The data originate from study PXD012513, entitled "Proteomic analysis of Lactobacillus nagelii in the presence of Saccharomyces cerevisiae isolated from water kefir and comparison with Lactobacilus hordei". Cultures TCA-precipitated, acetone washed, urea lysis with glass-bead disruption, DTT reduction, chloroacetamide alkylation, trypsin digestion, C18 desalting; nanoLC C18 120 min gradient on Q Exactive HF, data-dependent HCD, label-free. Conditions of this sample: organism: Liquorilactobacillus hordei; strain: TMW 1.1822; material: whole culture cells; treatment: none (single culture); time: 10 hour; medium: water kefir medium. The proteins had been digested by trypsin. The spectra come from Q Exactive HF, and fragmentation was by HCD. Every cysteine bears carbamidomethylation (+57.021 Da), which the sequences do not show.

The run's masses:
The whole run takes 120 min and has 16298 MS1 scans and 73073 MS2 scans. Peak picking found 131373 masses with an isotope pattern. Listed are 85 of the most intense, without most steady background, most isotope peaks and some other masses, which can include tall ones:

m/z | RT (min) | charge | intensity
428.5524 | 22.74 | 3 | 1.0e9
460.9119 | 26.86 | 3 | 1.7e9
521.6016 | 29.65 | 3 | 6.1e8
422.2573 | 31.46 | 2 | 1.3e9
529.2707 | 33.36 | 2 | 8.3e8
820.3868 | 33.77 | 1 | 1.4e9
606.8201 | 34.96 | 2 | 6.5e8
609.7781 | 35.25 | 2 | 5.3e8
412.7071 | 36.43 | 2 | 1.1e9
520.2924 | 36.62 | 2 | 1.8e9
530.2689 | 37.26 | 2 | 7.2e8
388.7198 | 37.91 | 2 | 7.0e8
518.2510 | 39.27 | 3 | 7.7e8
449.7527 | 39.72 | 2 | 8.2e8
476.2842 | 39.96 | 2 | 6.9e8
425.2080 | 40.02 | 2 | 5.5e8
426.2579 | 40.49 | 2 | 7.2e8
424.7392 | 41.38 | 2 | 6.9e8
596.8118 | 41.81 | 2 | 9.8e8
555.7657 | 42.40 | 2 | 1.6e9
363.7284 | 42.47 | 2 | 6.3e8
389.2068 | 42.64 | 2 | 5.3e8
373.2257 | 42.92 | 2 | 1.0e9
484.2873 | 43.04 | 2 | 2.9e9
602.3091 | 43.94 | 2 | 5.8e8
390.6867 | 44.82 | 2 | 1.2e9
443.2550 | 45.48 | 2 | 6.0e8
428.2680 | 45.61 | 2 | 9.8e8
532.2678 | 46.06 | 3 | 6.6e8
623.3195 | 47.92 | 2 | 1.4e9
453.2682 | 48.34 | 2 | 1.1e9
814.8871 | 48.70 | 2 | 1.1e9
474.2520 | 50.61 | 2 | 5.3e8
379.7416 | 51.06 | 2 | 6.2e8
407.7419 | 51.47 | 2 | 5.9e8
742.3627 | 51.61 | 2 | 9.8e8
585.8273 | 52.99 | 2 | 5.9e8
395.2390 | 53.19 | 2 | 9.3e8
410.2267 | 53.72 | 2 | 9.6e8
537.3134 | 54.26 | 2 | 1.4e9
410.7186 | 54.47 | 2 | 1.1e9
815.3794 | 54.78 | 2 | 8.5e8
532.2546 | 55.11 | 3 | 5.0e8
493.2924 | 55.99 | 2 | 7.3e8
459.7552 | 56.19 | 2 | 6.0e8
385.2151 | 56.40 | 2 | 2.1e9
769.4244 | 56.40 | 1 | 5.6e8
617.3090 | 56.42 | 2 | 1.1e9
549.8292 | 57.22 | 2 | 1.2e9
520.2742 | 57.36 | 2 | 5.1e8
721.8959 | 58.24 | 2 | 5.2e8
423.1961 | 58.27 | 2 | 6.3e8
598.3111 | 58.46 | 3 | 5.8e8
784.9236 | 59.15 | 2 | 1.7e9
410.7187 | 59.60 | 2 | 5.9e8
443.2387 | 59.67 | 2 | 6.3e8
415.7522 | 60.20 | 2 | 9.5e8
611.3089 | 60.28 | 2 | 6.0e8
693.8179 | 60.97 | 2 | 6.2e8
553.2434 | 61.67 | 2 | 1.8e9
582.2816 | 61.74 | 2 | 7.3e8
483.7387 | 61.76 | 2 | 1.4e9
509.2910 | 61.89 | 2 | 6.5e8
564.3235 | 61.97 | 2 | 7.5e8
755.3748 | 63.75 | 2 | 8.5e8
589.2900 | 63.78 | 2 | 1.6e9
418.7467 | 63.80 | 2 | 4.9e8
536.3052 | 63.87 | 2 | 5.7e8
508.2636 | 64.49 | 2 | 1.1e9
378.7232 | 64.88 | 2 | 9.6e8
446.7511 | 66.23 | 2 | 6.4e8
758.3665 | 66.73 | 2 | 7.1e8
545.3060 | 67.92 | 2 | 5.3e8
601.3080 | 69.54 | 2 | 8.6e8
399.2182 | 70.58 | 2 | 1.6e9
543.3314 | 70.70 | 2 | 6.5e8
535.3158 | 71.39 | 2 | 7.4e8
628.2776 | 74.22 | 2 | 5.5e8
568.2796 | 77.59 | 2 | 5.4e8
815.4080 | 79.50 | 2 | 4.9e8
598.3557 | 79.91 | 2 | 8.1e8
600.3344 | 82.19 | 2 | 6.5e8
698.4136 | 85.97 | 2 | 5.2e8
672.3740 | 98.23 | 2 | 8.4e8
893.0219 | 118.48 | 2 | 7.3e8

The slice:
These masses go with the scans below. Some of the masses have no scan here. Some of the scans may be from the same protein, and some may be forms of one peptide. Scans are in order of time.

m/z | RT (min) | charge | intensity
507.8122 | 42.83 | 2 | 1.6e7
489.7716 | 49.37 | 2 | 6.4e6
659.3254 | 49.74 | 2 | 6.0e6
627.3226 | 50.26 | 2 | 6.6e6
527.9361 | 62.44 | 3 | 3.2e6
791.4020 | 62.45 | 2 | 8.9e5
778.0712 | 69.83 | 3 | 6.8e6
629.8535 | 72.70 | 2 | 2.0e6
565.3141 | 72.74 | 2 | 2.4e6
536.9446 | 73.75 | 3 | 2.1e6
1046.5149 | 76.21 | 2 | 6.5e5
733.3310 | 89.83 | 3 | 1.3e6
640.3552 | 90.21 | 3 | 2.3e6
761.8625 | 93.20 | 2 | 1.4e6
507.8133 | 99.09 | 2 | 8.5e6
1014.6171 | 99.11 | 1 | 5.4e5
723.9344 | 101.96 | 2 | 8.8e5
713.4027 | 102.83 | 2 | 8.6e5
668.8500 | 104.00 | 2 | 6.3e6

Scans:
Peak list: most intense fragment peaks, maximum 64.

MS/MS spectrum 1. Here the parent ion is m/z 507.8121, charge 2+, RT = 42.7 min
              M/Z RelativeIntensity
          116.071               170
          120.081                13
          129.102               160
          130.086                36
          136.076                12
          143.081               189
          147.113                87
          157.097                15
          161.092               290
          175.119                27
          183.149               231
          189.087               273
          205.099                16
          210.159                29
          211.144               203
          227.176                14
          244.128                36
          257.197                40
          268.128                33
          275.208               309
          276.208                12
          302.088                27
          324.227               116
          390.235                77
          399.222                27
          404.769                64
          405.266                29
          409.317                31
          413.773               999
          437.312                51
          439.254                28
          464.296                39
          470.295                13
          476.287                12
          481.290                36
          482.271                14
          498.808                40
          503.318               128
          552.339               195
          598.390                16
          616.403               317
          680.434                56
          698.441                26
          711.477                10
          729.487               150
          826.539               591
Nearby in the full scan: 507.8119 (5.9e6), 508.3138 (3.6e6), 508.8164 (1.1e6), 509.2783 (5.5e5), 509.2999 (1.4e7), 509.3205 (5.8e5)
Annotation: 129.102 y_1-H2O; 130.086 y_1-NH3; 147.113 y_1; 161.092 a_2; 183.149 internal PL-CO; 189.087 b_2; 211.144 internal PL; 227.176 internal LL; 244.128 internal DK; 257.197 y_2-H2O; 268.128 b_3-H2O; 275.208 y_2; 324.227 internal PLL; 390.235 y_3; 399.222 b_4; 404.769 y_7-H2O++; 413.773 y_7++; 437.312 internal PLLI; 464.296 y_8++; 470.295 internal LIDK; 498.808 precursor-H2O++; 503.318 y_4; 552.339 internal PLLID; 598.390 y_5-H2O; 616.403 y_5; 680.434 internal PLLIDK; 711.477 y_6-H2O; 729.487 y_6; 826.539 y_7
Peptide call: STPLLIDKK
Match confidence: firm

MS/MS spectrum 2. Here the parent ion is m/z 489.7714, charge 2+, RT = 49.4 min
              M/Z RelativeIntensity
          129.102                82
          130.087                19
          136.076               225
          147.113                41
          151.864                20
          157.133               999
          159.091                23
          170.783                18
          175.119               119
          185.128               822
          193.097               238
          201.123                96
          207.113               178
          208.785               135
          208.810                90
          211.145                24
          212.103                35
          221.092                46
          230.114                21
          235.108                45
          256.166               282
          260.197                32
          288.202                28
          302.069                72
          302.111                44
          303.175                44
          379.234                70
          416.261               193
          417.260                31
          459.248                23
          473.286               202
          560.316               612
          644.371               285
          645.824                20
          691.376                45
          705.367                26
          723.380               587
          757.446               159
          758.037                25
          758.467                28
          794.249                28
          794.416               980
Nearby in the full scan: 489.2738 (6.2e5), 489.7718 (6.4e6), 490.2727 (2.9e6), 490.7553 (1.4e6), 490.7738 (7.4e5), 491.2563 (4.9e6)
Annotation: 136.076 imm. Y; 157.133 a_2; 175.119 y_1; 185.128 b_2; 207.113 internal AY-CO; 235.108 internal AY; 256.166 b_3; 288.202 y_2; 416.261 y_3; 473.286 y_4; 560.316 y_5; 705.367 y_6-H2O; 723.380 y_6; 794.416 y_7
Peptide call: ALAYSGQLR
Match confidence: firm

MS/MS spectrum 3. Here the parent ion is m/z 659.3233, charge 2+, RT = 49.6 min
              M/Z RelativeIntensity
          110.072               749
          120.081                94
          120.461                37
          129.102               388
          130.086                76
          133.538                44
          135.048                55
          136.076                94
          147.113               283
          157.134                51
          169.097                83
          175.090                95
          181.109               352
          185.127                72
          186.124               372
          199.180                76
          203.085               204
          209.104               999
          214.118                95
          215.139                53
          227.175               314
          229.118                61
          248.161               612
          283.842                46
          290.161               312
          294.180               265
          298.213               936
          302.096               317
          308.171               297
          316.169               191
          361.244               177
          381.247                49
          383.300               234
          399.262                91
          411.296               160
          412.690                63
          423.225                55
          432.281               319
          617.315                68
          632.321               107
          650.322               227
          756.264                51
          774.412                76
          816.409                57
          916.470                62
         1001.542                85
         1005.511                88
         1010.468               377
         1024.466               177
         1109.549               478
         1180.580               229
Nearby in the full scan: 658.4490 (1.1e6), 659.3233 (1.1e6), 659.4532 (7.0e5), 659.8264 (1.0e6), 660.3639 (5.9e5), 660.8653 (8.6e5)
Annotation: 110.072 imm. H; 120.081 imm. F; 129.102 y_1-H2O; 130.086 y_1-NH3; 147.113 y_1; 181.109 a_2; 209.104 b_2; 229.118 internal LD; 290.161 b_3-H2O; 294.180 y_2; 308.171 b_3; 423.225 y_3; 650.322 precursor-H2O++; 1010.468 y_9; 1024.466 b_10; 1109.549 y_10; 1180.580 y_11
Peptide call: HAVSSANLDEFK
Match confidence: firm

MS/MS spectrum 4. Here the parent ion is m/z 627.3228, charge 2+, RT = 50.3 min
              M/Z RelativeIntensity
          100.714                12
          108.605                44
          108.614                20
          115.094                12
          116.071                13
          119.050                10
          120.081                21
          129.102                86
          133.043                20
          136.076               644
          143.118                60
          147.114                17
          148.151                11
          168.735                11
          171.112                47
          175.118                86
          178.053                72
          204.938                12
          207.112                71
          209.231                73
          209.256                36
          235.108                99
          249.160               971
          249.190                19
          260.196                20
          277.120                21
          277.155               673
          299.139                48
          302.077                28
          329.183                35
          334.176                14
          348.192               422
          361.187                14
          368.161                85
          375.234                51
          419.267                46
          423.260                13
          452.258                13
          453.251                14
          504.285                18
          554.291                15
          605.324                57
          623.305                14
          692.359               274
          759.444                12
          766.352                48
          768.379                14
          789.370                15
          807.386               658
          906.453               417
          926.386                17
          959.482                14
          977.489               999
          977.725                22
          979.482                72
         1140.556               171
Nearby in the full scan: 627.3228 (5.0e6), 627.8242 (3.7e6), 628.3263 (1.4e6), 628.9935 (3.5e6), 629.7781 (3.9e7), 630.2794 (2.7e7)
Annotation: 136.076 imm. Y; 143.118 internal AV-CO; 171.112 internal AV; 175.118 y_1; 207.112 internal YA-CO; 235.108 internal YA; 249.160 a_2; 277.155 b_2; 334.176 internal YAV; 348.192 b_3; 375.234 y_3; 605.324 y_5; 692.359 y_6; 789.370 y_7-H2O; 807.386 y_7; 906.453 y_8; 959.482 y_9-H2O; 977.489 y_9; 1140.556 y_10
Peptide call: IYAVDSTETVR
Match confidence: firm

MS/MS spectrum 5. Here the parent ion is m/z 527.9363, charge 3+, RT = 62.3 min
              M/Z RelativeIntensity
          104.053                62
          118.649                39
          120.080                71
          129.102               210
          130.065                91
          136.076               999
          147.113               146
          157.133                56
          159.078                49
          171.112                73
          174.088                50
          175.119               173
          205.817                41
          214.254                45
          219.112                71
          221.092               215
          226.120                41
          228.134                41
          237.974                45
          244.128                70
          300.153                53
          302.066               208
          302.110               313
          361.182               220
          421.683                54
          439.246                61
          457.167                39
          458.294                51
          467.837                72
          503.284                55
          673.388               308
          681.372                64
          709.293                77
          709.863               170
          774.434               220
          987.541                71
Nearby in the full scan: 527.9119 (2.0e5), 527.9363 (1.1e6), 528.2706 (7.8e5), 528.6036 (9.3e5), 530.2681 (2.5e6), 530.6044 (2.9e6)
Annotation: 104.053 imm. M; 129.102 y_1-H2O; 136.076 imm. Y; 147.113 y_1; 159.078 internal TG; 171.112 internal GL; 221.092 b_2; 228.134 internal NI; 244.128 internal DK; 300.153 internal GLE; 503.284 y_4; 673.388 y_6; 709.293 b_6; 709.863 y_13++; 774.434 y_7; 987.541 y_9
Peptide call: YGMDKNVTGLENIK
Match confidence: firm

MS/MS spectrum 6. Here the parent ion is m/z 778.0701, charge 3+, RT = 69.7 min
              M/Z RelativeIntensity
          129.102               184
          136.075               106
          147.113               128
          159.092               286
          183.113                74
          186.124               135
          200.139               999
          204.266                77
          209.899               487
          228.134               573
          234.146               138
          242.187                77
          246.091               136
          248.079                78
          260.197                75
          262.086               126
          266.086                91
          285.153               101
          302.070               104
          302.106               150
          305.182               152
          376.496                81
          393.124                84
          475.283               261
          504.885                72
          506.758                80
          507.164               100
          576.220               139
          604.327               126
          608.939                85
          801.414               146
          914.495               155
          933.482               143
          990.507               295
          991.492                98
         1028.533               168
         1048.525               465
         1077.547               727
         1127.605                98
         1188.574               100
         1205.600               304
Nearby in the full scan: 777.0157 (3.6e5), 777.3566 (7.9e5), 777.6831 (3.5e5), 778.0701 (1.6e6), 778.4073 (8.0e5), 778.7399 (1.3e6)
Annotation: 129.102 y_1-H2O; 147.113 y_1; 234.146 y_2; 242.187 b_2; 305.182 y_3; 475.283 y_5; 604.327 y_6; 801.414 b_7; 914.495 b_8; 933.482 y_9; 990.507 y_10; 1028.533 b_9; 1077.547 y_11; 1127.605 b_10; 1188.574 y_12-NH3; 1205.600 y_12
Peptide call: LKDNTQTINVQSGDTLEGLASK
Match confidence: firm

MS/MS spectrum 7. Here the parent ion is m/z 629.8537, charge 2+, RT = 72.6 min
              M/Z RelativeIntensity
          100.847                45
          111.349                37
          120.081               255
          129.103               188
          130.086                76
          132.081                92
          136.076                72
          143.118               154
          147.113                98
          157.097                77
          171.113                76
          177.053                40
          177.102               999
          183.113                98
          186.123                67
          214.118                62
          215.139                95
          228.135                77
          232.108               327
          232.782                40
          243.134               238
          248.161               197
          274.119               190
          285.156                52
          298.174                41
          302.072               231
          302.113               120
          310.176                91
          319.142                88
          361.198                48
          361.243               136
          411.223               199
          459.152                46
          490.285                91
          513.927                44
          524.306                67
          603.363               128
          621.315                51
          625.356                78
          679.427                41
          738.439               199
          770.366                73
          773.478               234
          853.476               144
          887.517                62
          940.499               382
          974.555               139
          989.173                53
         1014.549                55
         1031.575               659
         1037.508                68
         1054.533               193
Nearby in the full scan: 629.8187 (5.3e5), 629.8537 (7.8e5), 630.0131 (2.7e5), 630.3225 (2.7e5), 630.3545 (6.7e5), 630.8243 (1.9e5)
Annotation: 129.103 y_1-H2O; 130.086 y_1-NH3; 147.113 y_1; 228.135 b_3; 248.161 y_2; 285.156 b_4; 361.243 y_3; 490.285 y_4; 773.478 y_7; 887.517 y_8; 974.555 y_9; 1014.549 y_10-NH3; 1031.575 y_10
Peptide call: GAVGSNGLLEITK
Match confidence: firm

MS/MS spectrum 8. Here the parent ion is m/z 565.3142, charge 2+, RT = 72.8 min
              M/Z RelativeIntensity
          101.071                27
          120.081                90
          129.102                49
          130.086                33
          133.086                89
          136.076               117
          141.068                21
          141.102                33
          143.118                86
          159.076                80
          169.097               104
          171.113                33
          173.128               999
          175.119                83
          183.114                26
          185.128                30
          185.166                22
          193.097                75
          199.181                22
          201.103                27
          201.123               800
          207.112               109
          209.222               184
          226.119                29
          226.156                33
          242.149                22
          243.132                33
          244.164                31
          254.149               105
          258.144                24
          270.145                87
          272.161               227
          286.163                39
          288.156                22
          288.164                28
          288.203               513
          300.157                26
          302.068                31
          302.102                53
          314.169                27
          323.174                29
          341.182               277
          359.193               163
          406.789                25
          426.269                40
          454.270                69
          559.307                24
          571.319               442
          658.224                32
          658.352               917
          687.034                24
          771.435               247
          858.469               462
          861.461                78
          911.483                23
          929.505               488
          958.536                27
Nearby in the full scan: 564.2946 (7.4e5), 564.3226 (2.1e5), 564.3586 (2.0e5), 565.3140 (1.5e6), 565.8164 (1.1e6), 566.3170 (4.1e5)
Annotation: 141.068 internal AS-H2O; 141.102 internal PA-CO; 159.076 internal AS; 169.097 internal PA; 173.128 a_2; 175.119 y_1; 183.114 b_2-H2O; 185.128 internal LA; 201.123 b_2; 244.164 a_3; 254.149 b_3-H2O; 270.145 internal SIS-H2O; 272.161 b_3; 286.163 y_5++; 288.156 internal SIS; 288.203 y_2; 300.157 internal ADL; 341.182 b_4-H2O; 359.193 b_4; 454.270 b_5-H2O; 559.307 b_6; 571.319 y_5; 658.352 y_6; 771.435 y_7; 858.469 y_8; 929.505 y_9
Peptide call: SLASISPADLR
Match confidence: firm

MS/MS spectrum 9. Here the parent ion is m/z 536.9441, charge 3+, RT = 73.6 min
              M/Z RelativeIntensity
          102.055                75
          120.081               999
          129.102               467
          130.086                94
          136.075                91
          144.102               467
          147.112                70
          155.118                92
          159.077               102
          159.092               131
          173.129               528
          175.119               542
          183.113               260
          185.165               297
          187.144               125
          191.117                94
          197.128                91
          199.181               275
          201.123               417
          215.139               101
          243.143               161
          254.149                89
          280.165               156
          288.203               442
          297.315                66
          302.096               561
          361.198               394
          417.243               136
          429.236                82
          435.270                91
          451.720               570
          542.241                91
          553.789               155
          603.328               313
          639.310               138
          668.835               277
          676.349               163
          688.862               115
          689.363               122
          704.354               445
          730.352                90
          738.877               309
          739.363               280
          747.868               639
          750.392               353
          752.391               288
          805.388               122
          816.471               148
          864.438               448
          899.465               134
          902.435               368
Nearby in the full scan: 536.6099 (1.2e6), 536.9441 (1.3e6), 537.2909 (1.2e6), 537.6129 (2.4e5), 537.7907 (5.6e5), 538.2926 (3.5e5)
Annotation: 102.055 imm. E; 120.081 imm. F; 159.077 internal SA; 159.092 imm. W; 173.129 a_2; 175.119 y_1; 183.113 b_2-H2O; 201.123 b_2; 243.143 internal NK; 254.149 b_3-H2O; 288.203 y_2; 417.243 y_3; 553.789 y_8++; 603.328 y_4; 668.835 y_10++; 704.354 y_11++; 739.363 y_12-NH3++; 747.868 y_12++; 750.392 y_5; 864.438 y_6
Peptide call: LSATENKNFWELR picked at isotope +1
Match confidence: firm

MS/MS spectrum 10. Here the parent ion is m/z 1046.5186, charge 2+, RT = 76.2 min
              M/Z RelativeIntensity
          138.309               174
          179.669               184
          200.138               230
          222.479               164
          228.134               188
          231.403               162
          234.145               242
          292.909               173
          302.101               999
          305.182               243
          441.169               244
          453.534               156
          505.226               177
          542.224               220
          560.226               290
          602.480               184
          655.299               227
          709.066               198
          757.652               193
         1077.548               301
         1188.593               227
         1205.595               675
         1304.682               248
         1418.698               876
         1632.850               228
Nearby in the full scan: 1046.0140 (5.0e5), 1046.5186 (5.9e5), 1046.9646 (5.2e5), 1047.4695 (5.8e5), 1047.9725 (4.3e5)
Annotation: 200.138 internal IN-CO; 228.134 internal IN; 234.145 y_2; 305.182 y_3; 441.169 b_4-H2O; 542.224 b_5-H2O; 560.226 b_5; 655.299 b_6-H2O; 1077.548 y_11; 1188.593 y_12-NH3; 1205.595 y_12; 1304.682 y_13; 1418.698 y_14; 1632.850 y_16
Peptide call: DNTQTINVQSGDTLEGLASK picked at isotope +1
Match confidence: good

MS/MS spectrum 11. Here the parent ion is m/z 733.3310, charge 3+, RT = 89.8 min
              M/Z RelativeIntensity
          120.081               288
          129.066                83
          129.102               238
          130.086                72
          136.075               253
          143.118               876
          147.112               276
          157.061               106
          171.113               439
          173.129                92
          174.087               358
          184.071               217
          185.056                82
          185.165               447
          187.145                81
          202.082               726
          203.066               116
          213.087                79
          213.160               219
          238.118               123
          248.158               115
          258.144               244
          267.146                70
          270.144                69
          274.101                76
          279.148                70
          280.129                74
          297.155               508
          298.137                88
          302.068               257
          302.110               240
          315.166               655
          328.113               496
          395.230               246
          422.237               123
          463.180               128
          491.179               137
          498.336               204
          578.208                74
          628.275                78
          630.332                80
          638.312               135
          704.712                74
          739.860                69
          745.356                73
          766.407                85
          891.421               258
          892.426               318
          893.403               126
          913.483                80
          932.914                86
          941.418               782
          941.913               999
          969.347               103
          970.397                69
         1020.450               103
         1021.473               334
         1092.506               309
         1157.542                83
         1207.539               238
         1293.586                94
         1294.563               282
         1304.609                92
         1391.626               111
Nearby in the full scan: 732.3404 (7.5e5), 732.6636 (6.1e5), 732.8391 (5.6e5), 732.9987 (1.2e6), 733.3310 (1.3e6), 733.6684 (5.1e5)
Annotation: -
Peptide call: no confident match

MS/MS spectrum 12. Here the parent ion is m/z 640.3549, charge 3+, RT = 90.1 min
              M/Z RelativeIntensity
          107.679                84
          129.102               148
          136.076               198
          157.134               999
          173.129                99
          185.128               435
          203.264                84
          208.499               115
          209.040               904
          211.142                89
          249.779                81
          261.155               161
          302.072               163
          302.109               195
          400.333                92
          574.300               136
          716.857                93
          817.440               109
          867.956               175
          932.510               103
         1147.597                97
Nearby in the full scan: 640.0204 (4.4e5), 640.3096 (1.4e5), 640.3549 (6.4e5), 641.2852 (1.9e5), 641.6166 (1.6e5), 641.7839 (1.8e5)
Annotation: 129.102 y_1-H2O; 157.134 a_2; 185.128 b_2; 261.155 y_2; 574.300 y_10++; 932.510 y_8; 1147.597 y_10
Peptide call: AITATSLLSQSLLKDDNK picked at isotope +1
Match confidence: tentative

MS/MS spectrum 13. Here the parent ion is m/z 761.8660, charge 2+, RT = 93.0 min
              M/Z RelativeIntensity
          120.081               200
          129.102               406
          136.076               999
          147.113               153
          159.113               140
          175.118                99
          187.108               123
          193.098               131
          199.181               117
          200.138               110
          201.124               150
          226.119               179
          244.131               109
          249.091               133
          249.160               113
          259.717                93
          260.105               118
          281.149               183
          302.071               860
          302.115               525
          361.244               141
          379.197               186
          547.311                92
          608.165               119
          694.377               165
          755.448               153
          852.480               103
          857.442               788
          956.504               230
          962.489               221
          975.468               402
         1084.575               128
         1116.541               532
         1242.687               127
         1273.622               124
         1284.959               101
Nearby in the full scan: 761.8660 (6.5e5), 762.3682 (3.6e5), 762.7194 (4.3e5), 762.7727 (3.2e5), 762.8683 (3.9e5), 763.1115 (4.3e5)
Annotation: 120.081 imm. F; 129.102 y_1-H2O; 136.076 imm. Y; 147.113 y_1; 159.113 a_2; 187.108 b_2; 226.119 b_3-H2O; 244.131 b_3; 260.105 internal CV; 361.244 y_3; 547.311 y_5; 694.377 y_6; 857.442 y_7; 956.504 y_8; 1116.541 y_9
Peptide call: VSGYCVYFADLTK
Match confidence: firm

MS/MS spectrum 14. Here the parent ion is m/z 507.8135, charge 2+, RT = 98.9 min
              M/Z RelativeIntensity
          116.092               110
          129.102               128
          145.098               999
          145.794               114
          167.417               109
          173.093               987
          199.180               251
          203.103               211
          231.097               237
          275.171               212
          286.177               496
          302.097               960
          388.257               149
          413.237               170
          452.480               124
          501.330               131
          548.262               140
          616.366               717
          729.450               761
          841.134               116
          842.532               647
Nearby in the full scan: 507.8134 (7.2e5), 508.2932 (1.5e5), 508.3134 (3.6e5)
Annotation: 129.102 y_1-H2O; 145.098 a_2; 173.093 b_2; 275.171 y_3; 286.177 b_3; 388.257 y_4; 413.237 internal ALID; 501.330 y_5; 616.366 y_6; 729.450 y_7; 842.532 y_8
Peptide call: TALIDILAGK
Match confidence: firm

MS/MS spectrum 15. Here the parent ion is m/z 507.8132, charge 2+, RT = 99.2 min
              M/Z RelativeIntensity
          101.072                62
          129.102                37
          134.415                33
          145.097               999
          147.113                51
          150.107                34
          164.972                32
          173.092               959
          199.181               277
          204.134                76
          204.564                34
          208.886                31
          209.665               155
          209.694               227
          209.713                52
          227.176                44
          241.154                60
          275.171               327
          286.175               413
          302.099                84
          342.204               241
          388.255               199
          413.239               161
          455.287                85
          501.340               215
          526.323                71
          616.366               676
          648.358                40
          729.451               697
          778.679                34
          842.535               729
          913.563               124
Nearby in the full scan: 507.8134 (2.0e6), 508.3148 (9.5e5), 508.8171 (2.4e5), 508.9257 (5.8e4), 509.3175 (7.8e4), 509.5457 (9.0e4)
Same precursor as scan 14 and at about the same time. Recurring here: scan 14's b_2, b_3, y_3, y_4, y_5, y_6, y_7 and y_8.
Annotation: 129.102 y_1-H2O; 145.097 a_2; 147.113 y_1; 173.092 b_2; 199.181 internal LI-CO; 204.134 y_2; 227.176 internal LI; 275.171 y_3; 286.175 b_3; 342.204 internal LID; 388.255 y_4; 413.239 internal ALID; 455.287 internal LIDI; 501.340 y_5; 616.366 y_6; 729.451 y_7; 842.535 y_8
Peptide call: TALIDILAGK
Match confidence: firm

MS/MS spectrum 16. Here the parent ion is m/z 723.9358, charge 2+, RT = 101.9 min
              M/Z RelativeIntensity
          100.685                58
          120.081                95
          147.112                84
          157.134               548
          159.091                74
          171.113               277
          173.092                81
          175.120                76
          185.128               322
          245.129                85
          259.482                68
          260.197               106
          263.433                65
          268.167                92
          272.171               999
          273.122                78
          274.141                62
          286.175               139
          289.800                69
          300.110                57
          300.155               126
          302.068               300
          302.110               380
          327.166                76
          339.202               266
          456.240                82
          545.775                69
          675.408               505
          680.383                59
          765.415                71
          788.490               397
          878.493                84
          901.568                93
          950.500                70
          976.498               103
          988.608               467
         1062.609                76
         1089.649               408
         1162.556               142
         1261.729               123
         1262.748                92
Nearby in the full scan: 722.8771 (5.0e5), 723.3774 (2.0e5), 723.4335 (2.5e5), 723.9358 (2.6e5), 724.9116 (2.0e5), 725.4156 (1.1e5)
Annotation: 147.112 y_1; 157.134 a_2; 173.092 internal TA; 185.128 b_2; 260.197 y_2; 268.167 b_3-H2O; 274.141 internal TAT; 286.175 b_3; 339.202 b_4-H2O; 675.408 y_6; 788.490 y_7; 901.568 y_8; 988.608 y_9; 1089.649 y_10; 1261.729 y_12
Peptide call: AITATSLLSQSLLK picked at isotope +1
Match confidence: firm

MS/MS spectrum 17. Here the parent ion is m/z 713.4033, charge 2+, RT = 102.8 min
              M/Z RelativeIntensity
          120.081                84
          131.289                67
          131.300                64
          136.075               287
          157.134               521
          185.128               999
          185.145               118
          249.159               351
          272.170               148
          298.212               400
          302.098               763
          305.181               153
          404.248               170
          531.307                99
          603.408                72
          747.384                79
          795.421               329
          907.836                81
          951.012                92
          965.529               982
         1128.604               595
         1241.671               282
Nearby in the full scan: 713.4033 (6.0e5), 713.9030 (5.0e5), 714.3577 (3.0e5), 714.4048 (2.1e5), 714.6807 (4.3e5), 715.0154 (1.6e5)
Annotation: 136.075 imm. Y; 157.134 a_2; 185.128 b_2; 298.212 b_3; 305.181 y_3; 404.248 y_4; 795.421 y_7; 965.529 y_9; 1128.604 y_10; 1241.671 y_11
Peptide call: IALYGIDYLVASK
Match confidence: firm

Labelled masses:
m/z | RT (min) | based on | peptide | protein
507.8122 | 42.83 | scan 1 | STPLLIDKK | Teichoic acid ABC transporter ATP-binding protein (A0A3S6QT21)
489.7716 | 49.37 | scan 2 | ALAYSGQLR | hslO
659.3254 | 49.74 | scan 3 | HAVSSANLDEFK | Teichoic acid ABC transporter ATP-binding protein (A0A3S6QT21)
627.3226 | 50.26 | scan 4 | IYAVDSTETVR | hslO
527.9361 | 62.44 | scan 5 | YGMDKNVTGLENIK | Teichoic acid ABC transporter ATP-binding protein (A0A3S6QT21)
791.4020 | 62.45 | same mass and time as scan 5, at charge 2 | YGMDKNVTGLENIK | Teichoic acid ABC transporter ATP-binding protein (A0A3S6QT21)
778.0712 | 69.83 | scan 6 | LKDNTQTINVQSGDTLEGLASK | Teichoic acid ABC transporter ATP-binding protein (A0A3S6QT21)
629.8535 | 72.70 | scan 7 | GAVGSNGLLEITK | hslO
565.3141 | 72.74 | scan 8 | SLASISPADLR | hslO
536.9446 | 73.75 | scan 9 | LSATENKNFWELR picked at isotope +1 | Teichoic acid ABC transporter ATP-binding protein (A0A3S6QT21)
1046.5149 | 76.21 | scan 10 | DNTQTINVQSGDTLEGLASK picked at isotope +1 | Teichoic acid ABC transporter ATP-binding protein (A0A3S6QT21)
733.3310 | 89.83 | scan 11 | unassigned | -
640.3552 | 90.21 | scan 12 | AITATSLLSQSLLKDDNK picked at isotope +1 (uncertain) | hslO, if the peptide is right
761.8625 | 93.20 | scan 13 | VSGYCVYFADLTK | Formate acetyltransferase (A0A3Q8CXB3)
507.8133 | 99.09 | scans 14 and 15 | TALIDILAGK | Teichoic acid ABC transporter ATP-binding protein (A0A3S6QT21)
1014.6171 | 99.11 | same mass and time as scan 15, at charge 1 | TALIDILAGK | Teichoic acid ABC transporter ATP-binding protein (A0A3S6QT21)
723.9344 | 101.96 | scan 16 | AITATSLLSQSLLK picked at isotope +1 | hslO
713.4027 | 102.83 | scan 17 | IALYGIDYLVASK | Formate acetyltransferase (A0A3Q8CXB3)
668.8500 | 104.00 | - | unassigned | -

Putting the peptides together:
- Scans 1, 3, 5, 6, 9, 10, 14 and 15: 7 peptides of Teichoic acid ABC transporter ATP-binding protein (BSQ49_08805, A0A3S6QT21, Liquorilactobacillus hordei). These scans cover residues 12-20, 27-39, 62-71, 92-117 and 438-459 of its 489 residues.
- Scans 2, 4, 7, 8 and 16: 5 peptides of 33 kDa chaperonin (hslO, A0A3S6QMP2, Liquorilactobacillus hordei). These scans cover residues 8-27, 46-59, 110-122 and 248-258 of its 294 residues. Scan 12 may belong here too.
- Scans 13 and 17: 2 peptides of Formate acetyltransferase (BSQ49_04050, A0A3Q8CXB3, Liquorilactobacillus hordei). These scans cover residues 186-198 and 725-737 of its 752 residues.